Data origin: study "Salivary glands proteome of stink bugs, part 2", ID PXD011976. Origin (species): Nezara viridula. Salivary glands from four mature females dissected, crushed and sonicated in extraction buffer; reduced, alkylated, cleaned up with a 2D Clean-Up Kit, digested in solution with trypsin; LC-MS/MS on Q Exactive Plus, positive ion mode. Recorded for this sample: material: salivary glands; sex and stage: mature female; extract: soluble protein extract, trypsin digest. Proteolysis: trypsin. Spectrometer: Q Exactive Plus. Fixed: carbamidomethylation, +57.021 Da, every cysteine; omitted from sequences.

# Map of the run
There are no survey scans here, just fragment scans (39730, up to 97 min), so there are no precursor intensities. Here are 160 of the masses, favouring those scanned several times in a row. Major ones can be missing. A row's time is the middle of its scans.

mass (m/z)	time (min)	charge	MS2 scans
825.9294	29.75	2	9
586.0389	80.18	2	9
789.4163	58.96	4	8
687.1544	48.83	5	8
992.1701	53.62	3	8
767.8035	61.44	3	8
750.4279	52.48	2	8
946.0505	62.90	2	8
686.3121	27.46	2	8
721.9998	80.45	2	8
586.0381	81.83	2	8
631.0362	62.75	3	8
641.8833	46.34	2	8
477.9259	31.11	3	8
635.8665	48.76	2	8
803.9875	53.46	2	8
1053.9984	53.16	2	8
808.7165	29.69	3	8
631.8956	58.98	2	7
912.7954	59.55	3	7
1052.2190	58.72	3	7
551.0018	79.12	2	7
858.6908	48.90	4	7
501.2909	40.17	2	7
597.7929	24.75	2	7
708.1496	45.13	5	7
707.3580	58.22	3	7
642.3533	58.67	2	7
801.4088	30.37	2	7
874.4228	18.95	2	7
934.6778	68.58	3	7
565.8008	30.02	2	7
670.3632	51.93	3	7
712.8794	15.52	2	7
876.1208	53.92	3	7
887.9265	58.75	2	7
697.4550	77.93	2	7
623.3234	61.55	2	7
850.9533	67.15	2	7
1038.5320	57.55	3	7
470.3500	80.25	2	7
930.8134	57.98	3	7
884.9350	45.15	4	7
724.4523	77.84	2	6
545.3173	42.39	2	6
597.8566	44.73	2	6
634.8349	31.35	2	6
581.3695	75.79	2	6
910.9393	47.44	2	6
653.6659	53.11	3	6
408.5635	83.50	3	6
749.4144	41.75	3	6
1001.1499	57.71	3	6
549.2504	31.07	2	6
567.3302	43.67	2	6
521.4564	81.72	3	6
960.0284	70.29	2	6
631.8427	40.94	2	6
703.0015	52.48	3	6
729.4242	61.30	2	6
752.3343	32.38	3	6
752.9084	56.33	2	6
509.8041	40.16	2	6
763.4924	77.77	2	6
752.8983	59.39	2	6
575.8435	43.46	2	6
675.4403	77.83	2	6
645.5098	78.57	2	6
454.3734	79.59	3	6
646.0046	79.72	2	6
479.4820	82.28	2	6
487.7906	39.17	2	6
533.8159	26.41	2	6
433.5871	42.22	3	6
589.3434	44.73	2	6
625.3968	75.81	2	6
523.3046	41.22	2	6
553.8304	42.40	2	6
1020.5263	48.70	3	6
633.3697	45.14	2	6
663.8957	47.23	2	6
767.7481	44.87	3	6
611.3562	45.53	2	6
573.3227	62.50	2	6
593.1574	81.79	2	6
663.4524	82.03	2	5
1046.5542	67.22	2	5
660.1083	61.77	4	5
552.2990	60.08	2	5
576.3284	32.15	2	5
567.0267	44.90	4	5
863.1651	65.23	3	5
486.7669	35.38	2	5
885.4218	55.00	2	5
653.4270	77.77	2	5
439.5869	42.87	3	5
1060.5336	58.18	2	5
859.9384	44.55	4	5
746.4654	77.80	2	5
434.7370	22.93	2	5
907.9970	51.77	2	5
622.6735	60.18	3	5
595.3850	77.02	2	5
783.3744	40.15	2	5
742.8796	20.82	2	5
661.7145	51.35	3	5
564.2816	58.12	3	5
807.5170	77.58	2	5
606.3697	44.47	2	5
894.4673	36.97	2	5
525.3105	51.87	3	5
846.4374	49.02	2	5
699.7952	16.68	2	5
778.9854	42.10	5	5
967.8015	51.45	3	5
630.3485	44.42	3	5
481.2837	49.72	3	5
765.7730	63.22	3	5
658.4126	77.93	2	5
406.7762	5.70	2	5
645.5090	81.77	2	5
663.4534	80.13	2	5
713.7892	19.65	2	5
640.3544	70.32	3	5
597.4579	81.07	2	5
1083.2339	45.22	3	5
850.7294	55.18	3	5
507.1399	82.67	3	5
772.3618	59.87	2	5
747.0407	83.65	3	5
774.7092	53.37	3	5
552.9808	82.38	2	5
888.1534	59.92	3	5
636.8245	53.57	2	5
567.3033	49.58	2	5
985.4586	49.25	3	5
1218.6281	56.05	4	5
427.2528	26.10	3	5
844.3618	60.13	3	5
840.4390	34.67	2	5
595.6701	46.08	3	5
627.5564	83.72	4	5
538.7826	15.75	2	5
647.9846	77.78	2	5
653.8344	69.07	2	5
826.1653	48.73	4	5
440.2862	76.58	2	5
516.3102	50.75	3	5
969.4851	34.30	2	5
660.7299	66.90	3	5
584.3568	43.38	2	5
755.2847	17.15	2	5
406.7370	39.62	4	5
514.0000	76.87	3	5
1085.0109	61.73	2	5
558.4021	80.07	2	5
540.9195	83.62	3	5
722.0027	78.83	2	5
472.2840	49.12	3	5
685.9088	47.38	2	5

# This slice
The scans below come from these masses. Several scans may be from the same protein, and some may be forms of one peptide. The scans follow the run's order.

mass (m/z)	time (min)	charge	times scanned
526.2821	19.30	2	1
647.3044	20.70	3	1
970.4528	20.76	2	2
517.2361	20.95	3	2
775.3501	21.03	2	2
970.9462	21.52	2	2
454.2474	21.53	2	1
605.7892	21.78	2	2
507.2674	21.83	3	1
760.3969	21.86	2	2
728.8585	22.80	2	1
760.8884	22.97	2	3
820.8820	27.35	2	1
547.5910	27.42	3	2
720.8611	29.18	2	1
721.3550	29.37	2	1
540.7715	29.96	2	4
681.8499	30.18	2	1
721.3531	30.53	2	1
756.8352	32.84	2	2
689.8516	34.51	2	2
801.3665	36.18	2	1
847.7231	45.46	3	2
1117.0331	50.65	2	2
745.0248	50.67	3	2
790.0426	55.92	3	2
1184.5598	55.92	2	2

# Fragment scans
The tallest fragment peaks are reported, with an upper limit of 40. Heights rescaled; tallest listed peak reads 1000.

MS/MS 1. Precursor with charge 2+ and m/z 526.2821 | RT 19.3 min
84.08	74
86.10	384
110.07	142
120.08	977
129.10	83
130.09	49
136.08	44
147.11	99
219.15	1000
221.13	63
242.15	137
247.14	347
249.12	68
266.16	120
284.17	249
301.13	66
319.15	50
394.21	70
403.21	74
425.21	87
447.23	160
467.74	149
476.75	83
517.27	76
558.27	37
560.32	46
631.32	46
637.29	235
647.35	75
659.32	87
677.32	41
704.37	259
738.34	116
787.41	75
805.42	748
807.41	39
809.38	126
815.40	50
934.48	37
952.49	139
What it could be:
1. VFTGSIYHK, probability 0.99
From: Voltage-dependent anion-selective channel (NEZAVI_LOCUS14292, A0A9P0HQE5)
Identified fragments: a2 at 219.15, F immonium at 120.08, y7 at 805.42, L/I immonium at 86.10, b2 at 247.14, y6 at 704.37, y2 at 284.17, y3 at 447.23, y8-H2O 2+ at 467.74, H immonium at 110.07, y8 at 952.49, y2-H2O at 266.16, y1 at 147.11, y8 2+ at 476.75, y1-H2O at 129.10, precursor-H2O 2+ at 517.27, y7-H2O at 787.41, y5 at 647.35, y7 2+ at 403.21, K-NH3 immonium at 84.08, y7-H2O 2+ at 394.21, internal-FT at 249.12, internal-FT-CO at 221.13, y1-NH3 at 130.09, y4 at 560.32, Y immonium at 136.08, y8-H2O at 934.48

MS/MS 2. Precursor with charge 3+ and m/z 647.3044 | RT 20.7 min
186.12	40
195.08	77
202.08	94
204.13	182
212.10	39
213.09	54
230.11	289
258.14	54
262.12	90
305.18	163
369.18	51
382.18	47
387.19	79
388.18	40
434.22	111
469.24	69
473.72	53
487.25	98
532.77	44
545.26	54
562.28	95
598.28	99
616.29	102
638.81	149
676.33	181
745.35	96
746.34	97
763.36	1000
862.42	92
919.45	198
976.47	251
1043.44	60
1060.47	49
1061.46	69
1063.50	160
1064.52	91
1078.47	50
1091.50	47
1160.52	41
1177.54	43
What it could be:
1. TQTGVEFNSGGVSNQETGK, probability 0.99
From: Voltage-dependent anion-selective channel (NEZAVI_LOCUS14292, A0A9P0HQE5)
Identified fragments: b7 at 763.36, b2 at 230.11, y10 at 976.47, y9 at 919.45, y2 at 204.13, y6 at 676.33, y3 at 305.18, y11 at 1063.50, y4 at 434.22, b6 at 616.29, b6-H2O at 598.28, b5 at 487.25, b7-NH3 at 746.34, b7-H2O at 745.35, y5 at 562.28, internal-NS at 202.08, y8 at 862.42, internal-FN at 262.12, internal-TGVE at 387.19, b5-H2O at 469.24, b11-NH3 at 1061.46, b2-NH3 at 213.09, y5-NH3 at 545.26, internal-TGV at 258.14, b11 at 1078.47, b11-H2O at 1060.47, y7 2+ at 382.18, b12 at 1177.54, b12-NH3 at 1160.52, y2-H2O at 186.12, b4 at 388.18, b2-H2O at 212.10

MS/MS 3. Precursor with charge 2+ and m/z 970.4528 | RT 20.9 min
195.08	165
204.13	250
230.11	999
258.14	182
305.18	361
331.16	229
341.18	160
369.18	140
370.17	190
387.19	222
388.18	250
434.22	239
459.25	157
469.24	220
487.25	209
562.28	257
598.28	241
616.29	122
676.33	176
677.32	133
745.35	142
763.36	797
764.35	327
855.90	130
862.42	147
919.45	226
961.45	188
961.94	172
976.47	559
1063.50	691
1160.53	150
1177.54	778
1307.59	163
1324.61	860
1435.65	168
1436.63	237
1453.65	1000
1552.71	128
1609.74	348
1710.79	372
Same neutral mass as scan 2, in a different charge state and at about the same time. Shared peaks include scan 2's y3, y4, y5, y6, y8, y9, y10 and y11.
What it could be:
1. TQTGVEFNSGGVSNQETGK, probability 0.99
From: Voltage-dependent anion-selective channel (NEZAVI_LOCUS14292, A0A9P0HQE5)
Identified fragments: y14 at 1453.65, b2 at 230.11, y13 at 1324.61, b7 at 763.36, b12 at 1177.54, y11 at 1063.50, y10 at 976.47, y17 at 1710.79, y3 at 305.18, y16 at 1609.74, y5 at 562.28, b4 at 388.18, y2 at 204.13, b6-H2O at 598.28, y4 at 434.22, y14-NH3 at 1436.63, b3 at 331.16, y9 at 919.45, internal-TGVE at 387.19, b5-H2O at 469.24, b5 at 487.25, b4-H2O at 370.17, precursor-H2O 2+ at 961.45, internal-TGV at 258.14, y6 at 676.33, precursor-NH3 2+ at 961.94, y14-H2O at 1435.65, y13-NH3 at 1307.59, a5 at 459.25, b12-NH3 at 1160.53, y8 at 862.42, b7-H2O at 745.35, y17 2+ at 855.90, y15 at 1552.71, b6 at 616.29

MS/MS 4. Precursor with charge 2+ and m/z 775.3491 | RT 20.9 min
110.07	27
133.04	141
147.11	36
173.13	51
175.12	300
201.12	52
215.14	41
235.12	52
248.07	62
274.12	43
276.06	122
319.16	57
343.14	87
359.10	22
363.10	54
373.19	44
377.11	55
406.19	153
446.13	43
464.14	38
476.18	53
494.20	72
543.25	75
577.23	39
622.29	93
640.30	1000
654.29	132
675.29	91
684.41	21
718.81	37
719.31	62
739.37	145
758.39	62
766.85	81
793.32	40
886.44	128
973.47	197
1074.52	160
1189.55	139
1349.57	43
What it could be:
1. LSCDTSFVPHSGDK, probability 0.99
From: Voltage-dependent anion-selective channel (NEZAVI_LOCUS14292, A0A9P0HQE5)
Identified fragments: y6 at 640.30, y9 at 973.47, y10 at 1074.52, y4 at 406.19, y7 at 739.37, C(cam) immonium at 133.04, y11 at 1189.55, y8 at 886.44, internal-CD at 276.06, y6-H2O at 622.29, y12 2+ at 675.29, b3-H2O at 343.14, y5 at 543.25, internal-PHSGD at 494.20, y13 2+ M+1 at 719.31, internal-SC at 248.07, y3 at 319.16, internal-CDT at 377.11, internal-SCD at 363.10, b4 at 476.18, b2 at 201.12, internal-PH at 235.12, a2 at 173.13, y12 at 1349.57, b7-H2O at 793.32, internal-SCDT at 464.14, y13 2+ at 718.81, y1 at 147.11, H immonium at 110.07, internal-CDT-H2O at 359.10

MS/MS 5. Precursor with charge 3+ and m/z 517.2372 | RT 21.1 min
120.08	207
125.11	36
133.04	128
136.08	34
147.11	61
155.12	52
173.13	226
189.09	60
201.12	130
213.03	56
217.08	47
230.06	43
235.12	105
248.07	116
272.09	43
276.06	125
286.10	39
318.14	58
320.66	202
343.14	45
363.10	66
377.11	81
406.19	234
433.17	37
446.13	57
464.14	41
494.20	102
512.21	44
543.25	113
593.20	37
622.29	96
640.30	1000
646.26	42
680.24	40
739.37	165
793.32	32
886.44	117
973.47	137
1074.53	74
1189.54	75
Same neutral mass as scan 4, at another charge and at about the same time. Shared peaks include that scan's y4, y5, y6, y7, y8, y9, y10 and y11.
What it could be:
1. LSCDTSFVPHSGDK, probability 0.99
From: Voltage-dependent anion-selective channel (NEZAVI_LOCUS14292, A0A9P0HQE5)
Identified fragments: y6 at 640.30, y4 at 406.19, a2 at 173.13, F immonium at 120.08, y6 2+ at 320.66, y7 at 739.37, y9 at 973.47, b2 at 201.12, C(cam) immonium at 133.04, internal-CD at 276.06, y8 at 886.44, internal-SC at 248.07, y5 at 543.25, internal-PH at 235.12, internal-PHSGD at 494.20, y6-H2O at 622.29, internal-CDT at 377.11, y11 at 1189.54, y10 at 1074.53, internal-SCD at 363.10, y1 at 147.11, internal-TS at 189.09, internal-DT at 217.08, b3-H2O at 343.14, internal-SC-H2O at 230.06, b6-H2O at 646.26, internal-SCDT at 464.14, b7-H2O at 793.32

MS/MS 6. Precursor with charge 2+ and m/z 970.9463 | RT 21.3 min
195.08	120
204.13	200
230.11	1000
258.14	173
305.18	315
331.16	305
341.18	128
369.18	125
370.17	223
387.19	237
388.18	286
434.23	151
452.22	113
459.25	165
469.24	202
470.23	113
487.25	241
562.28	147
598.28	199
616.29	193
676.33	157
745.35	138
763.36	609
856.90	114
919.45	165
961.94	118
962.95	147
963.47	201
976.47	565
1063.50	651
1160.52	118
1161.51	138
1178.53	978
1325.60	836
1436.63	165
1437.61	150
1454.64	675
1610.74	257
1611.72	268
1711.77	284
Relative to scan 2, the neutral mass is about 0.99 Da heavier. Recurring here: scan 2's y2, y3, y4, y5, y6, y9, y10 and y11. Shifted by that mass: that scan's b12 to 1178.53.
What it could be:
1. TQTGVEFN[Deamidated]SGGVSNQETGK, probability 0.99
From: Voltage-dependent anion-selective channel (NEZAVI_LOCUS14292, A0A9P0HQE5)
Identified fragments: b2 at 230.11, b12 at 1178.53, y13 at 1325.60, y14 at 1454.64, y11 at 1063.50, b7 at 763.36, y10 at 976.47, y3 at 305.18, b3 at 331.16, b4 at 388.18, y17 at 1711.77, y16 at 1610.74, b5 at 487.25, internal-TGVE at 387.19, b4-H2O at 370.17, b5-H2O at 469.24, y2 at 204.13, b6-H2O at 598.28, b6 at 616.29, internal-TGV at 258.14, y14-H2O at 1436.63, y9 at 919.45, a5 at 459.25, y6 at 676.33, y4 at 434.23, y14-NH3 at 1437.61, y5 at 562.28, b7-H2O at 745.35, b12-NH3 at 1161.51, b12-H2O at 1160.52, precursor-H2O 2+ at 961.94, b5-NH3 at 470.23

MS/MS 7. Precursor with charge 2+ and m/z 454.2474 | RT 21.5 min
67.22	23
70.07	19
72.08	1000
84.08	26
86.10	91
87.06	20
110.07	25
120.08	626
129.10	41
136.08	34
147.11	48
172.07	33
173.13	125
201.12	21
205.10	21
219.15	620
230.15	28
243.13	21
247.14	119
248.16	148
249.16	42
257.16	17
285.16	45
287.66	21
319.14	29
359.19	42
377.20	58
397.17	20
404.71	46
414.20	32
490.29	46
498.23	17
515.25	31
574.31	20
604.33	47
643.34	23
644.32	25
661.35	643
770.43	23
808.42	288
What it could be:
1. VFGNLETK, probability 0.99
From: Voltage-dependent anion-selective channel (NEZAVI_LOCUS14292, A0A9P0HQE5)
Identified fragments: V immonium at 72.08, y6 at 661.35, F immonium at 120.08, a2 at 219.15, y7 at 808.42, y2 at 248.16, b2 at 247.14, L/I immonium at 86.10, y3 at 377.20, y1 at 147.11, y5 at 604.33, y4 at 490.29, y7 2+ at 404.71, internal-GNL at 285.16, y3-H2O at 359.19, y1-H2O at 129.10, internal-GN at 172.07, internal-GNLE at 414.20, internal-FGN at 319.14, y2-H2O at 230.15, K-NH3 immonium at 84.08, y6-NH3 at 644.32, y6-H2O at 643.34, internal-FG at 205.10, internal-LE at 243.13, N immonium at 87.06

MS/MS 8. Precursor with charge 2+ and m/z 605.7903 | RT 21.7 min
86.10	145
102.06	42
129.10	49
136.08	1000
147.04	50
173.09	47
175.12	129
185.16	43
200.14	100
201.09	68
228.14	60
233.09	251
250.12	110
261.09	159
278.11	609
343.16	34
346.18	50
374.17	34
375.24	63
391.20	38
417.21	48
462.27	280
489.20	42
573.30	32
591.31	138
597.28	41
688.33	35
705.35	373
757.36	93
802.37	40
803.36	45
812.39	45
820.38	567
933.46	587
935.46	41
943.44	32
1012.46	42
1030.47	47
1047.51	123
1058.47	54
What it could be:
1. YNLDNESSLR, probability 0.99
From: Voltage-dependent anion-selective channel (NEZAVI_LOCUS14292, A0A9P0HQE5)
Identified fragments: Y immonium at 136.08, b2 at 278.11, y8 at 933.46, y7 at 820.38, y6 at 705.35, y4 at 462.27, b2-NH3 at 261.09, L/I immonium at 86.10, y5 at 591.31, y1 at 175.12, y9 at 1047.51, a2 at 250.12, internal-NL-CO at 200.14, y3 at 375.24, internal-NL at 228.14, y9-NH3 at 1030.47, y7-NH3 at 803.36, b4-NH3 at 489.20, E immonium at 102.06, precursor-NH3 2+ at 597.28, y7-H2O at 802.37, b3 at 391.20, y6-NH3 at 688.33, internal-NLD at 343.16, b3-NH3 at 374.17, y5-H2O at 573.30

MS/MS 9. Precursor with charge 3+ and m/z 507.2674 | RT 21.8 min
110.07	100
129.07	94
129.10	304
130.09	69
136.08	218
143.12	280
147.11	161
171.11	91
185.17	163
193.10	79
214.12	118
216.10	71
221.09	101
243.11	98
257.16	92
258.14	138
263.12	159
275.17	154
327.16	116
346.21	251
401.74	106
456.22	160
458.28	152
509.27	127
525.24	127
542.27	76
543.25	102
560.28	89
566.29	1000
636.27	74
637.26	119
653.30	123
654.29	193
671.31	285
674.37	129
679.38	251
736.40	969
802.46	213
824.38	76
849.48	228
What it could be:
1. VNNQSQIGIGYAQK, probability 0.99
From: Voltage-dependent anion-selective channel (NEZAVI_LOCUS14292, A0A9P0HQE5)
Identified fragments: y5 at 566.29, y7 at 736.40, y1-H2O at 129.10, b6 at 671.31, internal-IG-CO at 143.12, y3 at 346.21, y6 at 679.38, y8 at 849.48, Y immonium at 136.08, b6-NH3 at 654.29, y1 at 147.11, b4 at 456.22, y2 at 275.17, y2-NH3 at 258.14, y4 at 509.27, b5-H2O at 525.24, b6-H2O at 653.30, b2 at 214.12, b5 at 543.25, internal-GY at 221.09, internal-NQ at 243.11, y2-H2O at 257.16, internal-IG at 171.11, internal-GY-CO at 193.10, b8-NH3 at 824.38, internal-QS at 216.10, y1-NH3 at 130.09

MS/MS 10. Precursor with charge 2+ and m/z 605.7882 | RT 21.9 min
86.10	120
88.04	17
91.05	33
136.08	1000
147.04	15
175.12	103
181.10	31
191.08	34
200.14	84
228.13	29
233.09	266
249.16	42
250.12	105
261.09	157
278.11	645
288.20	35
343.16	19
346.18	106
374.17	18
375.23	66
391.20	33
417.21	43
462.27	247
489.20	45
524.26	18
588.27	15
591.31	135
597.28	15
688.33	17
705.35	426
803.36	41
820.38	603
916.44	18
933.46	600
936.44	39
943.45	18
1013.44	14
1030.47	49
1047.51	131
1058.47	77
Same precursor as scan 8 and at about the same time. Shared peaks include scan 8's y1, y3, y4, y5, y6, y7, y8 and y9.
What it could be:
1. YNLDNESSLR, probability 0.99
From: Voltage-dependent anion-selective channel (NEZAVI_LOCUS14292, A0A9P0HQE5)
Identified fragments: Y immonium at 136.08, b2 at 278.11, y7 at 820.38, y8 at 933.46, y6 at 705.35, y4 at 462.27, b2-NH3 at 261.09, y5 at 591.31, y9 at 1047.51, L/I immonium at 86.10, a2 at 250.12, y1 at 175.12, internal-NL-CO at 200.14, y3 at 375.23, y9-NH3 at 1030.47, b4-NH3 at 489.20, y7-NH3 at 803.36, y2 at 288.20, b3 at 391.20, internal-NL at 228.13, internal-NLD at 343.16, b3-NH3 at 374.17, y8-NH3 at 916.44, y9 2+ at 524.26, y6-NH3 at 688.33, D immonium at 88.04, precursor-NH3 2+ at 597.28

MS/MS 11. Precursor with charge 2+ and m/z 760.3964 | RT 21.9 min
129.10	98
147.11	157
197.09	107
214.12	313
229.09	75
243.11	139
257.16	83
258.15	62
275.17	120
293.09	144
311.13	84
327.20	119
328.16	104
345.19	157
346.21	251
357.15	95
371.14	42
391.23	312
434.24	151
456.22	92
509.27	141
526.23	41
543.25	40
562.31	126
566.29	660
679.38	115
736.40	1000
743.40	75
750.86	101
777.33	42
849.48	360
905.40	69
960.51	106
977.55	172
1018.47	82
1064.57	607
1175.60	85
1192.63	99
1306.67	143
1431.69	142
The same neutral mass as scan 9, at another charge and at about the same time. The peaks in common include scan 9's y1, y2, y3, y4, y5, y6, y7 and y8.
What it could be:
1. VNNQSQIGIGYAQK, probability 0.99
From: Voltage-dependent anion-selective channel (NEZAVI_LOCUS14292, A0A9P0HQE5)
Identified fragments: y7 at 736.40, y5 at 566.29, y10 at 1064.57, y8 at 849.48, b2 at 214.12, y3 at 346.21, y9 at 977.55, y1 at 147.11, y12 at 1306.67, y4 at 509.27, internal-NQ at 243.11, y2 at 275.17, y6 at 679.38, b2-NH3 at 197.09, y9-NH3 at 960.51, b3 at 328.16, y11 at 1192.63, y1-H2O at 129.10, internal-NNQ at 357.15, b4 at 456.22, y11-NH3 at 1175.60, b3-NH3 at 311.13, y2-H2O at 257.16, internal-NN at 229.09, y2-NH3 at 258.15, b5-NH3 at 526.23, b5 at 543.25

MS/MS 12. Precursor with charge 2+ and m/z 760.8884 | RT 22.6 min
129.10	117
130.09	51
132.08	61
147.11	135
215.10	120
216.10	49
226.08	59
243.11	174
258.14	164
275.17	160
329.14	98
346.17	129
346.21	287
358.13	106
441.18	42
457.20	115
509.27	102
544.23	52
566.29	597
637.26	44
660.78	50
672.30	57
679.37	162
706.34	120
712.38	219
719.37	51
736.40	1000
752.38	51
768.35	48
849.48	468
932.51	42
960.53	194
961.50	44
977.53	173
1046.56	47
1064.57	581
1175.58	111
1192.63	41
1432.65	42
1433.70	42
Compared with scan 9, the neutral mass is about 0.98 Da heavier. Shared peaks include that scan's y1, y2, y3, y4, y5, y6, y7 and y8. Moved by the same mass: scan 9's b2 to 215.10, b4 to 457.20, b5 to 544.23, b6 to 672.30.
What it could be:
1. VN[Deamidated]NQSQIGIGYAQK, probability 0.98
From: Voltage-dependent anion-selective channel (NEZAVI_LOCUS14292, A0A9P0HQE5)
Identified fragments: y7 at 736.40, y5 at 566.29, y10 at 1064.57, y8 at 849.48, y3 at 346.21, internal-NQ at 243.11, y9 at 977.53, y2-NH3 at 258.14, y6 at 679.37, y2 at 275.17, y1 at 147.11, b2 at 215.10, y1-H2O at 129.10, b4 at 457.20, internal-N[Deamidated]NQ at 358.13, y4 at 509.27, b3 at 329.14, b6 at 672.30, b5 at 544.23, y7-NH3 at 719.37, y1-NH3 at 130.09, precursor-NH3 2+ at 752.38, internal-QS at 216.10, b7-NH3 at 768.35, y10-H2O at 1046.56, y11 at 1192.63

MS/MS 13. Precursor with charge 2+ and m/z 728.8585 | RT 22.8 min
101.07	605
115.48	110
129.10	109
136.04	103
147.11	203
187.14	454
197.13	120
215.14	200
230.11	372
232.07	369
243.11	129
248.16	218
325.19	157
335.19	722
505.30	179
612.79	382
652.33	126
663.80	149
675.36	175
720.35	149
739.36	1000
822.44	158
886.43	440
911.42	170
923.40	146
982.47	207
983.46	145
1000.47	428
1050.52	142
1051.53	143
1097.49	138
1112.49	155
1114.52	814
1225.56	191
What it could be:
1. LTQNNFSM[Oxidation]GLSTK, probability 0.99
From: Voltage-dependent anion-selective channel (NEZAVI_LOCUS14292, A0A9P0HQE5)
Identified fragments: y7 at 739.36, y10 at 1114.52, y3 at 335.19, Q immonium at 101.07, a2 at 187.14, y8 at 886.43, y9 at 1000.47, y11-H2O 2+ at 612.79, internal-TQ at 230.11, y2 at 248.16, y9-H2O at 982.47, y1 at 147.11, b2 at 215.14, y5 at 505.30, y7-CH4SO at 675.36, y8-CH4SO at 822.44, b3-H2O at 325.19, precursor-NH3 2+ at 720.35, y12-NH3 2+ at 663.80, y9-NH3 at 983.46, y10-CH4SO M+1 at 1051.53, y10-CH4SO at 1050.52, y10-NH3 at 1097.49, internal-QN at 243.11, y6 at 652.33, b2-H2O at 197.13, y1-H2O at 129.10

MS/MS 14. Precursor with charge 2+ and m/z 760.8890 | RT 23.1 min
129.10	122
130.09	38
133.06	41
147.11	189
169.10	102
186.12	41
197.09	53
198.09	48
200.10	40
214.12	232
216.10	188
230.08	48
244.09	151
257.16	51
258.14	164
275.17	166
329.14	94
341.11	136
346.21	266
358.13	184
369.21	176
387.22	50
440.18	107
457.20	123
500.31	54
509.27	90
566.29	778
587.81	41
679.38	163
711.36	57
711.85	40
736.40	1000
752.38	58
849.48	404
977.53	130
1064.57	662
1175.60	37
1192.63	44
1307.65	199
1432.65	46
The same precursor as scan 12. A modification may sit on another residue here, which would move the fragments between the two sites. The peaks in common include scan 12's y4, y5, y6, y7, y8, y9, y10 and y11.
What it could be:
1. VNN[Deamidated]QSQIGIGYAQK, probability 0.99
From: Voltage-dependent anion-selective channel (NEZAVI_LOCUS14292, A0A9P0HQE5)
Identified fragments: y7 at 736.40, y5 at 566.29, y10 at 1064.57, y8 at 849.48, y3 at 346.21, b2 at 214.12, y12 at 1307.65, y1 at 147.11, internal-QS at 216.10, internal-NN[Deamidated]Q at 358.13, y2 at 275.17, y2-NH3 at 258.14, y6 at 679.38, internal-N[Deamidated]Q at 244.09, y9 at 977.53, b4 at 457.20, y1-H2O at 129.10, b4-NH3 at 440.18, b3 at 329.14, y4 at 509.27, precursor-NH3 2+ at 752.38, y13 2+ at 711.36, b2-NH3 at 197.09, y2-H2O at 257.16, internal-QS-H2O at 198.09, internal-NN[Deamidated] at 230.08, y11 at 1192.63, a2 at 186.12, y11-H2O 2+ at 587.81, internal-AQ at 200.10, y1-NH3 at 130.09, y11-NH3 at 1175.60

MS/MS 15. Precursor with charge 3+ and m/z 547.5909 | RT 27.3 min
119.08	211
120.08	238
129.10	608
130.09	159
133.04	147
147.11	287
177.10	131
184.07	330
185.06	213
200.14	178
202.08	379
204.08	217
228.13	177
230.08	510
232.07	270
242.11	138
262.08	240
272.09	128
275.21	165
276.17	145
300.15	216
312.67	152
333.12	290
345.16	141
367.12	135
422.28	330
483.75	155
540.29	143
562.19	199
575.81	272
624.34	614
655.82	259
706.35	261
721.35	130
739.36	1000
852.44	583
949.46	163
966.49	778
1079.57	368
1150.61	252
What it could be:
1. NDTCALNLDSDFKK, probability 0.99
From: Voltage-dependent anion-selective channel (NEZAVI_LOCUS14292, A0A9P0HQE5)
Identified fragments: y6 at 739.36, y8 at 966.49, y5 at 624.34, y1-H2O at 129.10, y7 at 852.44, b2 at 230.08, a2 at 202.08, y9 at 1079.57, y3 at 422.28, internal-TCA at 333.12, y1 at 147.11, y10 2+ at 575.81, internal-CA at 232.07, y12 2+ at 706.35, y11 2+ at 655.82, y10 at 1150.61, internal-TC at 262.08, F immonium at 120.08, internal-CA-CO at 204.08, b5 at 562.19, internal-LN-CO at 200.14, internal-LN at 228.13, y2 at 275.21, y8-NH3 at 949.46, y1-NH3 at 130.09, y8 2+ at 483.75, y5 2+ at 312.67, C(cam) immonium at 133.04, internal-FK at 276.17, y9 2+ at 540.29, internal-CAL at 345.16, y6-H2O at 721.35

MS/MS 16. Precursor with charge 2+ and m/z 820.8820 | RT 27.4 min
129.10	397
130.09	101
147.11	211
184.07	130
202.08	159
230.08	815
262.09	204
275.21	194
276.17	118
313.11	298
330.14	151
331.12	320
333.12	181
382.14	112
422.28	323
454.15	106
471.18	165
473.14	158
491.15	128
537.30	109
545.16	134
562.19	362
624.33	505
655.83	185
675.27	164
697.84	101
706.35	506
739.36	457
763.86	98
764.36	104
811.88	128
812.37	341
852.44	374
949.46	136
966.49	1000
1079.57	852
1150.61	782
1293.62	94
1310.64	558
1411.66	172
The same neutral mass as scan 15, at another charge and at about the same time. Recurring here: that scan's y5, y6, y7, y8, y9, y10, y11 2+ and y12 2+.
What it could be:
1. NDTCALNLDSDFKK, probability 0.99
From: Voltage-dependent anion-selective channel (NEZAVI_LOCUS14292, A0A9P0HQE5)
Identified fragments: y8 at 966.49, y9 at 1079.57, b2 at 230.08, y10 at 1150.61, y11 at 1310.64, y12 2+ at 706.35, y5 at 624.33, y6 at 739.36, y1-H2O at 129.10, y7 at 852.44, b5 at 562.19, precursor-NH3 2+ at 812.37, y3 at 422.28, b3 at 331.12, b3-H2O at 313.11, y1 at 147.11, internal-TC at 262.09, y2 at 275.21, y11 2+ at 655.83, internal-TCA at 333.12, b6 at 675.27, a2 at 202.08, b4-H2O at 473.14, y8-NH3 at 949.46, precursor-H2O 2+ at 811.88, b4 at 491.15, internal-FK at 276.17, y4 at 537.30, y13 2+ M+1 at 764.36, y1-NH3 at 130.09, y13 2+ at 763.86, y11-NH3 at 1293.62

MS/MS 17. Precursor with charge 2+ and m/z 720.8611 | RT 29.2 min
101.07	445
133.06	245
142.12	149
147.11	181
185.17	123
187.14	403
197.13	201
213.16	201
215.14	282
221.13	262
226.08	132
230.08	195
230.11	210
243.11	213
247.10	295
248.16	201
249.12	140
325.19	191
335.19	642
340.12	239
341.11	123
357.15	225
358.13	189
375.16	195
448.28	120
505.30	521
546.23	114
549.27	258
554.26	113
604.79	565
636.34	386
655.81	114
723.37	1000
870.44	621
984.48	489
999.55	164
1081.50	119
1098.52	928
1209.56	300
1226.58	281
Compared with scan 13, this peptide measures about 15.99 Da lighter. Recurring here: that scan's b2, y1, y2, y3 and y5. Shifted by that mass: that scan's y6 to 636.34, y7 to 723.37, y8 to 870.44, y9 to 984.48, y10 to 1098.52.
What it could be:
1. LTQNNFSMGLSTK, probability 0.99
From: Voltage-dependent anion-selective channel (NEZAVI_LOCUS14292, A0A9P0HQE5)
Identified fragments: y7 at 723.37, y10 at 1098.52, y3 at 335.19, y8 at 870.44, y11-H2O 2+ at 604.79, y5 at 505.30, y9 at 984.48, Q immonium at 101.07, a2 at 187.14, y6 at 636.34, y11-NH3 at 1209.56, b2 at 215.14, y11 at 1226.58, internal-QNN at 357.15, internal-QN at 243.11, internal-TQ at 230.11, b2-H2O at 197.13, y2 at 248.16, b3-H2O at 325.19, y1 at 147.11, y4 at 448.28, y10-NH3 at 1081.50, y12-NH3 2+ at 655.81, b5-NH3 at 554.26

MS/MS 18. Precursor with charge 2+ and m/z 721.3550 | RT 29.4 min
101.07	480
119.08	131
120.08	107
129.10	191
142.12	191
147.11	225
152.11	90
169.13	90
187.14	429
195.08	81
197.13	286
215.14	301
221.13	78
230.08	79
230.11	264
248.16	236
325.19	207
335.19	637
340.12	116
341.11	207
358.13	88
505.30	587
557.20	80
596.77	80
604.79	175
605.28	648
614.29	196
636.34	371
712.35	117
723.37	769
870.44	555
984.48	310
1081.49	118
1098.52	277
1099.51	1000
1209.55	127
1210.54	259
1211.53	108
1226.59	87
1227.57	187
Against scan 17, this peptide measures about 0.99 Da heavier. Shared peaks include scan 17's y1, y2, y3, y5, y6, y7, y8 and y9. Moved by the same mass: that scan's y10 to 1099.51, y11 to 1227.57.
What it could be:
1. LTQN[Deamidated]NFSMGLSTK, probability 0.98
From: Voltage-dependent anion-selective channel (NEZAVI_LOCUS14292, A0A9P0HQE5)
Identified fragments: y10 at 1099.51, y7 at 723.37, y11-H2O 2+ at 605.28, y3 at 335.19, y5 at 505.30, y8 at 870.44, Q immonium at 101.07, a2 at 187.14, y6 at 636.34, y9 at 984.48, b2 at 215.14, b2-H2O at 197.13, internal-TQ at 230.11, y11-NH3 at 1210.54, y2 at 248.16, y1 at 147.11, b3-H2O at 325.19, y11 2+ at 614.29, y1-H2O at 129.10, y11 at 1227.57, y11-H2O at 1209.55, y10-H2O at 1081.49, precursor-H2O 2+ at 712.35, F immonium at 120.08, internal-QN[Deamidated]N at 358.13, internal-N[Deamidated]N at 230.08

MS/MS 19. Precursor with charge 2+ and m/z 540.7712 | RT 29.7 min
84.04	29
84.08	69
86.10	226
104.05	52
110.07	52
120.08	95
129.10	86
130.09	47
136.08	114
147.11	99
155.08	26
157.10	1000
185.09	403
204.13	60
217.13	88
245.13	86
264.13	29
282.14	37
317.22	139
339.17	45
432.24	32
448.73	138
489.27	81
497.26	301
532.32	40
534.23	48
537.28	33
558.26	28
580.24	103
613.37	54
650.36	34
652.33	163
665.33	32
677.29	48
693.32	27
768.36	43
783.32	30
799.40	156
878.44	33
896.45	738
What it could be:
1. SPPFYGDLGK, probability 0.99
From: Voltage-dependent anion-selective channel (NEZAVI_LOCUS14292, A0A9P0HQE5)
Identified fragments: a2 at 157.10, y8 at 896.45, b2 at 185.09, y9 2+ at 497.26, L/I immonium at 86.10, y6 at 652.33, y7 at 799.40, y3 at 317.22, y8 2+ at 448.73, Y immonium at 136.08, internal-PFYGD at 580.24, y1 at 147.11, F immonium at 120.08, internal-PF-CO at 217.13, y1-H2O at 129.10, internal-PF at 245.13, y5 at 489.27, K-NH3 immonium at 84.08, y2 at 204.13, y1-NH3 at 130.09, b3 at 282.14, y8-H2O at 878.44, y4 at 432.24, b3-H2O at 264.13, internal-PFYGDL at 693.32

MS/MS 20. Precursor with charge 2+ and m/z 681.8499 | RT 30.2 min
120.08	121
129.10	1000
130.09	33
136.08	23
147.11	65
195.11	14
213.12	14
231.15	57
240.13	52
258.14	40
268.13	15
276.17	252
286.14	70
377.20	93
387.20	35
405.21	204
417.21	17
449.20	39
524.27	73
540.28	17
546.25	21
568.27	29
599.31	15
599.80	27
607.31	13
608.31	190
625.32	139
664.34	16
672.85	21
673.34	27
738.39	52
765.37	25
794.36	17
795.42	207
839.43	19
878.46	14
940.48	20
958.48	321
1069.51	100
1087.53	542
What it could be:
1. FKEYGITFTEK, probability 0.99
From: Voltage-dependent anion-selective channel (NEZAVI_LOCUS14292, A0A9P0HQE5)
Identified fragments: y1-H2O at 129.10, y8 at 958.48, b2 at 276.17, y7 at 795.42, b3 at 405.21, y10 2+ at 608.31, y5 at 625.32, F immonium at 120.08, y3 at 377.20, y4 at 524.27, y1 at 147.11, y2-H2O at 258.14, b3-H2O at 387.20, y1-NH3 at 130.09, b4 at 568.27, Y immonium at 136.08, precursor-H2O 2+ at 672.85, y8-H2O at 940.48, b7 at 839.43, a4 at 540.28, y10-H2O 2+ at 599.31, y5-H2O at 607.31

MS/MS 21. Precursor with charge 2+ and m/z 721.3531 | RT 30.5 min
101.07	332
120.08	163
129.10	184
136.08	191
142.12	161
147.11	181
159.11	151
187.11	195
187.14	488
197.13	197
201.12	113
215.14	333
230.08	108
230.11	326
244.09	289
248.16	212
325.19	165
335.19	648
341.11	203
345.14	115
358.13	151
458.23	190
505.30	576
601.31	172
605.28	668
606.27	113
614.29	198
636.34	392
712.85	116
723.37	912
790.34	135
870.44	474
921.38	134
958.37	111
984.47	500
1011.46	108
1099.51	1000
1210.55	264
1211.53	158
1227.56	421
Same precursor as scan 18. Shared peaks include that scan's y5, y6, y7, y8, y9, y10, y11 and y11 2+.
What it could be:
1. LTQN[Deamidated]NFSMGLSTK, probability 0.98
From: Voltage-dependent anion-selective channel (NEZAVI_LOCUS14292, A0A9P0HQE5)
Identified fragments: y10 at 1099.51, y7 at 723.37, y11-H2O 2+ at 605.28, y3 at 335.19, y5 at 505.30, y9 at 984.47, a2 at 187.14, y8 at 870.44, y11 at 1227.56, y6 at 636.34, b2 at 215.14, Q immonium at 101.07, internal-TQ at 230.11, internal-QN[Deamidated] at 244.09, y11-NH3 at 1210.55, y2 at 248.16, y11 2+ at 614.29, b2-H2O at 197.13, y1-H2O at 129.10, y1 at 147.11, b3-H2O at 325.19, F immonium at 120.08, internal-QN[Deamidated]N at 358.13, precursor-NH3 2+ at 712.85, internal-TQN[Deamidated] at 345.14, internal-LS at 201.12, internal-N[Deamidated]N at 230.08

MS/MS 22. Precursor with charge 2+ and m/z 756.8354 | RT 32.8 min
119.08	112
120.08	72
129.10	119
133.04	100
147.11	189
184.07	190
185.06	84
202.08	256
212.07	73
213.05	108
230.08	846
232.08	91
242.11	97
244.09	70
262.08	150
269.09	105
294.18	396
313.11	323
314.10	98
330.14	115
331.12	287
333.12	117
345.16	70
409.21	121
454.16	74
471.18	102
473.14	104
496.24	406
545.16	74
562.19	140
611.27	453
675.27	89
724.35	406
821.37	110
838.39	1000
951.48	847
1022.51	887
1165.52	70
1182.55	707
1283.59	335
Relative to scan 16, the neutral mass is about 128.09 Da lighter. The peaks in common include that scan's b2, b3, b5, b6 and y1. Moved by the same mass: that scan's y3 to 294.18 (y2 here), y4 to 409.21 (y3 here), y5 to 496.24 (y4 here), y6 to 611.27 (y5 here), y7 to 724.35 (y6 here).
What it could be:
1. NDTCALNLDSDFK, probability 0.99
From: Voltage-dependent anion-selective channel (NEZAVI_LOCUS14292, A0A9P0HQE5)
Identified fragments: y7 at 838.39, y9 at 1022.51, y8 at 951.48, b2 at 230.08, y10 at 1182.55, y5 at 611.27, y4 at 496.24, y6 at 724.35, y2 at 294.18, y11 at 1283.59, b3-H2O at 313.11, b3 at 331.12, a2 at 202.08, y1 at 147.11, internal-TC at 262.08, b5 at 562.19, y3 at 409.21, y1-H2O at 129.10, internal-TCA at 333.12, y7-NH3 at 821.37, b2-NH3 at 213.05, b4-H2O at 473.14, C(cam) immonium at 133.04, b3-NH3 at 314.10, internal-CA at 232.08, b6 at 675.27, b5-NH3 at 545.16, b2-H2O at 212.07, F immonium at 120.08, internal-CAL at 345.16, y10-NH3 at 1165.52

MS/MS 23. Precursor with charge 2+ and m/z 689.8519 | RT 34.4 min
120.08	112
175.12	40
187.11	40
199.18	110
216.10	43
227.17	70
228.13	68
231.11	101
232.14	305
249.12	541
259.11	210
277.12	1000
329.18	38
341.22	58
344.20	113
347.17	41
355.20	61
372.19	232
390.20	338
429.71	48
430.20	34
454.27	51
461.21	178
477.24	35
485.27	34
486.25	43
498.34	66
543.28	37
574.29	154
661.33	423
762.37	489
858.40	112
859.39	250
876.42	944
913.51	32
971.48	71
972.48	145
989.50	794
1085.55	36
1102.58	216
What it could be:
1. EFILNTSINDGR, probability 0.99
From: Voltage-dependent anion-selective channel (NEZAVI_LOCUS14292, A0A9P0HQE5)
Identified fragments: b2 at 277.12, y8 at 876.42, y9 at 989.50, a2 at 249.12, y7 at 762.37, y6 at 661.33, b3 at 390.20, y2 at 232.14, y8-NH3 at 859.39, b3-H2O at 372.19, y10 at 1102.58, b2-H2O at 259.11, y4 at 461.21, y5 at 574.29, y9-NH3 at 972.48, y8-H2O at 858.40, F immonium at 120.08, internal-IL-CO at 199.18, y9-H2O at 971.48, internal-IL at 227.17, internal-LN at 228.13, internal-ILN at 341.22, y8-H2O 2+ at 429.71, y9-H2O 2+ at 486.25, internal-NT at 216.10, y3 at 347.17, y1 at 175.12, internal-LNT at 329.18, y10-NH3 2+ at 543.28, y10-NH3 at 1085.55, b4-H2O at 485.27, y8-NH3 2+ at 430.20

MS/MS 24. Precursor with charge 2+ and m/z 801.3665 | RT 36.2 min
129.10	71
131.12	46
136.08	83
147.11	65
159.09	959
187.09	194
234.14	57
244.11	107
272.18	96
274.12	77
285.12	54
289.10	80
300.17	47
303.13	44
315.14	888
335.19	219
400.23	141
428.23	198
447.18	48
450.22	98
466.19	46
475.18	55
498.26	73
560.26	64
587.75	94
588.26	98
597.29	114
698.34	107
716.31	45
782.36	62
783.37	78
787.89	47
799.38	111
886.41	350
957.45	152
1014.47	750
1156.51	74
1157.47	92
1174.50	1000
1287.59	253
What it could be:
1. AGWLCGASTTFDTSK, probability 0.99
From: Voltage-dependent anion-selective channel (NEZAVI_LOCUS14292, A0A9P0HQE5)
Identified fragments: y11 at 1174.50, W immonium at 159.09, b3 at 315.14, y10 at 1014.47, y8 at 886.41, y12 at 1287.59, y3 at 335.19, b4 at 428.23, y9 at 957.45, a4 at 400.23, y5 at 597.29, y7 at 799.38, y6 at 698.34, internal-GW at 244.11, b5 at 588.26, y4 at 450.22, internal-WL-CO at 272.18, y11 2+ at 587.75, y11-NH3 at 1157.47, internal-CGA at 289.10, internal-LC at 274.12, y1-H2O at 129.10, y1 at 147.11, a5 at 560.26, y7-NH3 at 782.36, y2 at 234.14, internal-WL at 300.17, b7 at 716.31

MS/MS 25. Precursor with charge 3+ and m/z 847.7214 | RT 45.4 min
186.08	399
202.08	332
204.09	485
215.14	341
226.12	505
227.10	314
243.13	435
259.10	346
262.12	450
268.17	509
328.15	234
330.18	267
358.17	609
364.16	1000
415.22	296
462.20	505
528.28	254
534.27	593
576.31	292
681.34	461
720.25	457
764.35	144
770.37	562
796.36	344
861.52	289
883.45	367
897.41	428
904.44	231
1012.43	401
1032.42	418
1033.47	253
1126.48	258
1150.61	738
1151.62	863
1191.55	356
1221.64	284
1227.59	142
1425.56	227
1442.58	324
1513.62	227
What it could be:
1. LETAVQLSWASDNNDTDFGIGCK, probability 0.99
From: Voltage-dependent anion-selective channel (NEZAVI_LOCUS14292, A0A9P0HQE5)
Identified fragments: y3 at 364.16, y5 at 534.27, y6 at 681.34, b2 at 243.13, y8 at 897.41, y9 at 1012.43, y7 at 796.36, a2 at 215.14, y13 at 1442.58, b4 at 415.22, y10 at 1126.48, y13-NH3 at 1425.56, y14 at 1513.62

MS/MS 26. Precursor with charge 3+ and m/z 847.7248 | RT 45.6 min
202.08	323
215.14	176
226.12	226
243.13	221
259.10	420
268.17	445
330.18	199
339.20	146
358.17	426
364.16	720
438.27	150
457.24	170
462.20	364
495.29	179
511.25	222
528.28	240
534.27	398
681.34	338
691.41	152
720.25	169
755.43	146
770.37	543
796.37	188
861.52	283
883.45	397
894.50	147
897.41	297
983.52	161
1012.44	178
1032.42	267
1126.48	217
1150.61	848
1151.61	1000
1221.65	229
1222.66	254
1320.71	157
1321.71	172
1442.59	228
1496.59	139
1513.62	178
Same precursor as scan 25 and at about the same time. Shared peaks include scan 25's y5, y6, y7, y8, y9, y10, y13 and y14.
What it could be:
1. LETAVQLSWASDNNDTDFGIGCK, probability 0.99
From: Voltage-dependent anion-selective channel (NEZAVI_LOCUS14292, A0A9P0HQE5)
Identified fragments: y3 at 364.16, y5 at 534.27, y6 at 681.34, y8 at 897.41, y13 at 1442.59, b2 at 243.13, y10 at 1126.48, y7 at 796.37, y14 at 1513.62, y9 at 1012.44, a2 at 215.14, b7 at 755.43, y14-NH3 at 1496.59

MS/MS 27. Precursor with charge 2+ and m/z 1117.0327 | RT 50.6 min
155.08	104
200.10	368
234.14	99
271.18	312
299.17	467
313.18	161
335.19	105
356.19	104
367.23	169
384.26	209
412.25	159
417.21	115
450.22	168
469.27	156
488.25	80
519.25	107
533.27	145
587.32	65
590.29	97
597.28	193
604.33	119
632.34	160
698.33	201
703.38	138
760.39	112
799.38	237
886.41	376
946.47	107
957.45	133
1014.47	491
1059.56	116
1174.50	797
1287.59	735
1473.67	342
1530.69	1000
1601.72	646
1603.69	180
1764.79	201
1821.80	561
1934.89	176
Against scan 24, this peptide measures about 631.33 Da heavier. Shared peaks include scan 24's y5, y6, y7, y8, y9, y10, y11 and y12. Shifted by that mass: scan 24's b3 to 946.47 (b10 here), b4 to 1059.56 (b11 here).
What it could be:
1. AGAVLGYAGWLCGASTTFDTSK, probability 0.99
From: Voltage-dependent anion-selective channel (NEZAVI_LOCUS14292, A0A9P0HQE5)
Identified fragments: y14 at 1530.69, y11 at 1174.50, y12 at 1287.59, y15 at 1601.72, y17 at 1821.80, y10 at 1014.47, b4 at 299.17, y8 at 886.41, b3 at 200.10, y13 at 1473.67, a4 at 271.18, y7 at 799.38, a5 at 384.26, y6 at 698.33, y16 at 1764.79, y5 at 597.28, y18 at 1934.89, y4 at 450.22, b7 at 632.34, b5 at 412.25, b6 at 469.27, b8 at 703.38, y9 at 957.45, b11 at 1059.56, b9 at 760.39, b10 at 946.47, y3 at 335.19, y2 at 234.14

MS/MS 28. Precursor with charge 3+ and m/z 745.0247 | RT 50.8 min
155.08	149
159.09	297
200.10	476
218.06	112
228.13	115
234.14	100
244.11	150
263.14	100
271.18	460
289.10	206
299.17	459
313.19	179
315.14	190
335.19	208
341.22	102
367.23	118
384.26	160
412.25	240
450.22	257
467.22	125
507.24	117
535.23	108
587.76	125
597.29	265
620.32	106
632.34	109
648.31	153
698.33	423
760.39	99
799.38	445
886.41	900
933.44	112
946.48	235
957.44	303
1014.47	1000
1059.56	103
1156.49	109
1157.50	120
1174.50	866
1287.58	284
The same neutral mass as scan 27, in a different charge state and at about the same time. Recurring here: that scan's y5, y6, y7, y8, y9, y10, y11 and y12.
What it could be:
1. AGAVLGYAGWLCGASTTFDTSK, probability 0.99
From: Voltage-dependent anion-selective channel (NEZAVI_LOCUS14292, A0A9P0HQE5)
Identified fragments: y10 at 1014.47, y8 at 886.41, y11 at 1174.50, b3 at 200.10, a4 at 271.18, b4 at 299.17, y7 at 799.38, y6 at 698.33, y9 at 957.44, W immonium at 159.09, y12 at 1287.58, y5 at 597.29, y4 at 450.22, b5 at 412.25, b10 at 946.48, y3 at 335.19, internal-CGA at 289.10, internal-AGW at 315.14, a5 at 384.26, internal-GW at 244.11, y11 2+ at 587.76, y11-H2O M+1 at 1157.50, internal-GAV at 228.13, internal-CG at 218.06, b7 at 632.34, y11-H2O at 1156.49, b11 at 1059.56, internal-GAVL at 341.22, y2 at 234.14, b9 at 760.39

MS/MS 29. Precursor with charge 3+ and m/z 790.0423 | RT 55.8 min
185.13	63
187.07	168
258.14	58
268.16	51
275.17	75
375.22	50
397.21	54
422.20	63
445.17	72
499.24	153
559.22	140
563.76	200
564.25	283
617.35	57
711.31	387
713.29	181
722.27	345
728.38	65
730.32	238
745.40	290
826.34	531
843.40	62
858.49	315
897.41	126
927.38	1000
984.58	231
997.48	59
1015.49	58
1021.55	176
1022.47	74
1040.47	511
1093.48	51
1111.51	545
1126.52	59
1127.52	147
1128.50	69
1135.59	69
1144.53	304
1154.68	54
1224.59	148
What it could be:
1. WNTDNVLATEIALTDFCEGAK, probability 0.99
From: Voltage-dependent anion-selective channel (NEZAVI_LOCUS14292, A0A9P0HQE5)
Identified fragments: y8 at 927.38, y10 at 1111.51, y7 at 826.34, y9 at 1040.47, y6 at 711.31, b10 at 1144.53, y5 at 564.25, b6 at 730.32, b6-NH3 at 713.29, internal-EG at 187.07, y11 at 1224.59, b10-NH3 at 1127.52, b8-NH3 at 897.41, y3 at 275.17, y9-H2O at 1022.47, internal-NTDN at 445.17, internal-LA at 185.13, b7 at 843.40, b10-H2O at 1126.52, b9-H2O at 997.48, y3-NH3 at 258.14, b9 at 1015.49

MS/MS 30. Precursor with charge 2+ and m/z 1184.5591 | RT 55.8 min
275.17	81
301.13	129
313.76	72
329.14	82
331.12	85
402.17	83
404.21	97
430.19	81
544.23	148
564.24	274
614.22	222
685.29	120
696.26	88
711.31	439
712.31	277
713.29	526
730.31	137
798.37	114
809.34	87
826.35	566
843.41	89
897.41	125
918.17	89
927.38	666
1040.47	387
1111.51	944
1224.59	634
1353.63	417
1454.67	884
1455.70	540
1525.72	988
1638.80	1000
Same neutral mass as scan 29, at another charge and at about the same time. Recurring here: that scan's y3, y5, y6, y7, y8, y9, y10 and y11.
What it could be:
1. WNTDNVLATEIALTDFCEGAK, probability 0.99
From: Voltage-dependent anion-selective channel (NEZAVI_LOCUS14292, A0A9P0HQE5)
Identified fragments: y15 at 1638.80, y14 at 1525.72, y10 at 1111.51, y13 at 1454.67, y8 at 927.38, y11 at 1224.59, y7 at 826.35, b6-NH3 at 713.29, y6 at 711.31, y12 at 1353.63, y9 at 1040.47, b6-H2O at 712.31, y5 at 564.24, b5-NH3 at 614.22, b6 at 730.31, b2 at 301.13, b8-NH3 at 897.41, y4 at 404.21, b7 at 843.41, internal-NTD at 331.12, b3 at 402.17, y3 at 275.17

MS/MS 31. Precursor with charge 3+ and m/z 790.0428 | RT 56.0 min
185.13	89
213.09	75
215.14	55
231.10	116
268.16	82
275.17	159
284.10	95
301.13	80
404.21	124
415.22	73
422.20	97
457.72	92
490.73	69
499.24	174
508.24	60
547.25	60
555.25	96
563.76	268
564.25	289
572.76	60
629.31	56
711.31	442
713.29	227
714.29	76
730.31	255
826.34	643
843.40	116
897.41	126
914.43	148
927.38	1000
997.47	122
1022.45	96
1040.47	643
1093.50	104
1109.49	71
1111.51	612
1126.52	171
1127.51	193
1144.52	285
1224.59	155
Same precursor as scan 29 and at about the same time. Shared peaks include scan 29's y3, y5, y6, y7, y8, y9, y10 and y11.
What it could be:
1. WNTDNVLATEIALTDFCEGAK, probability 0.99
From: Voltage-dependent anion-selective channel (NEZAVI_LOCUS14292, A0A9P0HQE5)
Identified fragments: y8 at 927.38, y9 at 1040.47, y7 at 826.34, y10 at 1111.51, y6 at 711.31, y5 at 564.25, b10 at 1144.52, b6 at 730.31, b6-NH3 at 713.29, b10-NH3 at 1127.51, b10-H2O at 1126.52, y3 at 275.17, y11 at 1224.59, b8 at 914.43, b8-NH3 at 897.41, y4 at 404.21, b9-H2O at 997.47, internal-TE at 231.10, b7 at 843.40, y10-H2O at 1093.50, y9-H2O at 1022.45, internal-LA at 185.13, b2 at 301.13, internal-TE-H2O at 213.09, internal-LATE at 415.22, y10-H2O 2+ at 547.25, internal-LT at 215.14

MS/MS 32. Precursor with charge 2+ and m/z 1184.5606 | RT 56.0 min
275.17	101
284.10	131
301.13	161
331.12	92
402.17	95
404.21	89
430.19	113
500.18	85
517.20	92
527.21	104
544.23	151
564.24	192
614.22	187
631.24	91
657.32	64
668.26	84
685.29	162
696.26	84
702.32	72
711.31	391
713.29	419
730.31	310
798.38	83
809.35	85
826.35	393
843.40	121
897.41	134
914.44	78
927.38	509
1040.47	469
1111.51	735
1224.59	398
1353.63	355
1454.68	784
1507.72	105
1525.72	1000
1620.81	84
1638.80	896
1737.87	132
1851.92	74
The same neutral mass as scan 31, in a different charge state and at about the same time. The peaks in common include scan 31's y3, y4, y5, y6, y8, y9, y10 and y11.
What it could be:
1. WNTDNVLATEIALTDFCEGAK, probability 0.99
From: Voltage-dependent anion-selective channel (NEZAVI_LOCUS14292, A0A9P0HQE5)
Identified fragments: y14 at 1525.72, y15 at 1638.80, y13 at 1454.68, y10 at 1111.51, y8 at 927.38, y9 at 1040.47, b6-NH3 at 713.29, y11 at 1224.59, y6 at 711.31, y12 at 1353.63, b6 at 730.31, y5 at 564.24, b5-NH3 at 614.22, b2 at 301.13, b8-NH3 at 897.41, y16 at 1737.87, b2-NH3 at 284.10, b7 at 843.40, internal-TDNV at 430.19, y14-H2O at 1507.72, y3 at 275.17, b3 at 402.17, internal-NTD at 331.12, b4 at 517.20, b5 at 631.24, y4 at 404.21, b4-NH3 at 500.18, b8 at 914.44, y17 at 1851.92, a6 at 702.32

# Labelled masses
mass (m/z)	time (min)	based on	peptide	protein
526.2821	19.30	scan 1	VFTGSIYHK	Voltage-dependent anion-selective channel (A0A9P0HQE5)
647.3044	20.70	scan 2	TQTGVEFNSGGVSNQETGK	Voltage-dependent anion-selective channel (A0A9P0HQE5)
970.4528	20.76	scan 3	TQTGVEFNSGGVSNQETGK	Voltage-dependent anion-selective channel (A0A9P0HQE5)
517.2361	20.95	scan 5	LSCDTSFVPHSGDK	Voltage-dependent anion-selective channel (A0A9P0HQE5)
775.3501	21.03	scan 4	LSCDTSFVPHSGDK	Voltage-dependent anion-selective channel (A0A9P0HQE5)
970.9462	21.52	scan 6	TQTGVEFN[Deamidated]SGGVSNQETGK	Voltage-dependent anion-selective channel (A0A9P0HQE5)
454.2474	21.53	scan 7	VFGNLETK	Voltage-dependent anion-selective channel (A0A9P0HQE5)
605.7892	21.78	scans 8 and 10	YNLDNESSLR	Voltage-dependent anion-selective channel (A0A9P0HQE5)
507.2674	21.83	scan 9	VNNQSQIGIGYAQK	Voltage-dependent anion-selective channel (A0A9P0HQE5)
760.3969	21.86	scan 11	VNNQSQIGIGYAQK	Voltage-dependent anion-selective channel (A0A9P0HQE5)
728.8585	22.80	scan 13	LTQNNFSM[Oxidation]GLSTK	Voltage-dependent anion-selective channel (A0A9P0HQE5)
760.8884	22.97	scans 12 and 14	VNN[Deamidated]QSQIGIGYAQK	Voltage-dependent anion-selective channel (A0A9P0HQE5)
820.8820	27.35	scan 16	NDTCALNLDSDFKK	Voltage-dependent anion-selective channel (A0A9P0HQE5)
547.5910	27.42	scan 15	NDTCALNLDSDFKK	Voltage-dependent anion-selective channel (A0A9P0HQE5)
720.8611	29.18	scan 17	LTQNNFSMGLSTK	Voltage-dependent anion-selective channel (A0A9P0HQE5)
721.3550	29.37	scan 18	LTQN[Deamidated]NFSMGLSTK	Voltage-dependent anion-selective channel (A0A9P0HQE5)
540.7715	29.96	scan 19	SPPFYGDLGK	Voltage-dependent anion-selective channel (A0A9P0HQE5)
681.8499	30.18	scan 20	FKEYGITFTEK	Voltage-dependent anion-selective channel (A0A9P0HQE5)
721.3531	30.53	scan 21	LTQN[Deamidated]NFSMGLSTK	Voltage-dependent anion-selective channel (A0A9P0HQE5)
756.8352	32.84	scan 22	NDTCALNLDSDFK	Voltage-dependent anion-selective channel (A0A9P0HQE5)
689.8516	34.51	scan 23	EFILNTSINDGR	Voltage-dependent anion-selective channel (A0A9P0HQE5)
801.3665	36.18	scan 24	AGWLCGASTTFDTSK	Voltage-dependent anion-selective channel (A0A9P0HQE5)
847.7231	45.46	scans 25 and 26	LETAVQLSWASDNNDTDFGIGCK	Voltage-dependent anion-selective channel (A0A9P0HQE5)
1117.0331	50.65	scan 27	AGAVLGYAGWLCGASTTFDTSK	Voltage-dependent anion-selective channel (A0A9P0HQE5)
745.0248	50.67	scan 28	AGAVLGYAGWLCGASTTFDTSK	Voltage-dependent anion-selective channel (A0A9P0HQE5)
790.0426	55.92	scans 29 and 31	WNTDNVLATEIALTDFCEGAK	Voltage-dependent anion-selective channel (A0A9P0HQE5)
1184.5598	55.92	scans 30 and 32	WNTDNVLATEIALTDFCEGAK	Voltage-dependent anion-selective channel (A0A9P0HQE5)

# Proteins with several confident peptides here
- Scans 1, 2, 3, 4, 5, 6, 7, 8, 9, 10, 11, 12, 13, 14, 15, 16, 17, 18, 19, 20, 21, 22, 23, 24, 25, 26, 27, 28, 29, 30, 31 and 32: 16 peptides of Voltage-dependent anion-selective channel (NEZAVI_LOCUS14292, A0A9P0HQE5). These scans cover residues 2-11, 34-60, 63-108, 118-131, 138-159, 162-195, 200-232 and 235-248 of its 281 residues.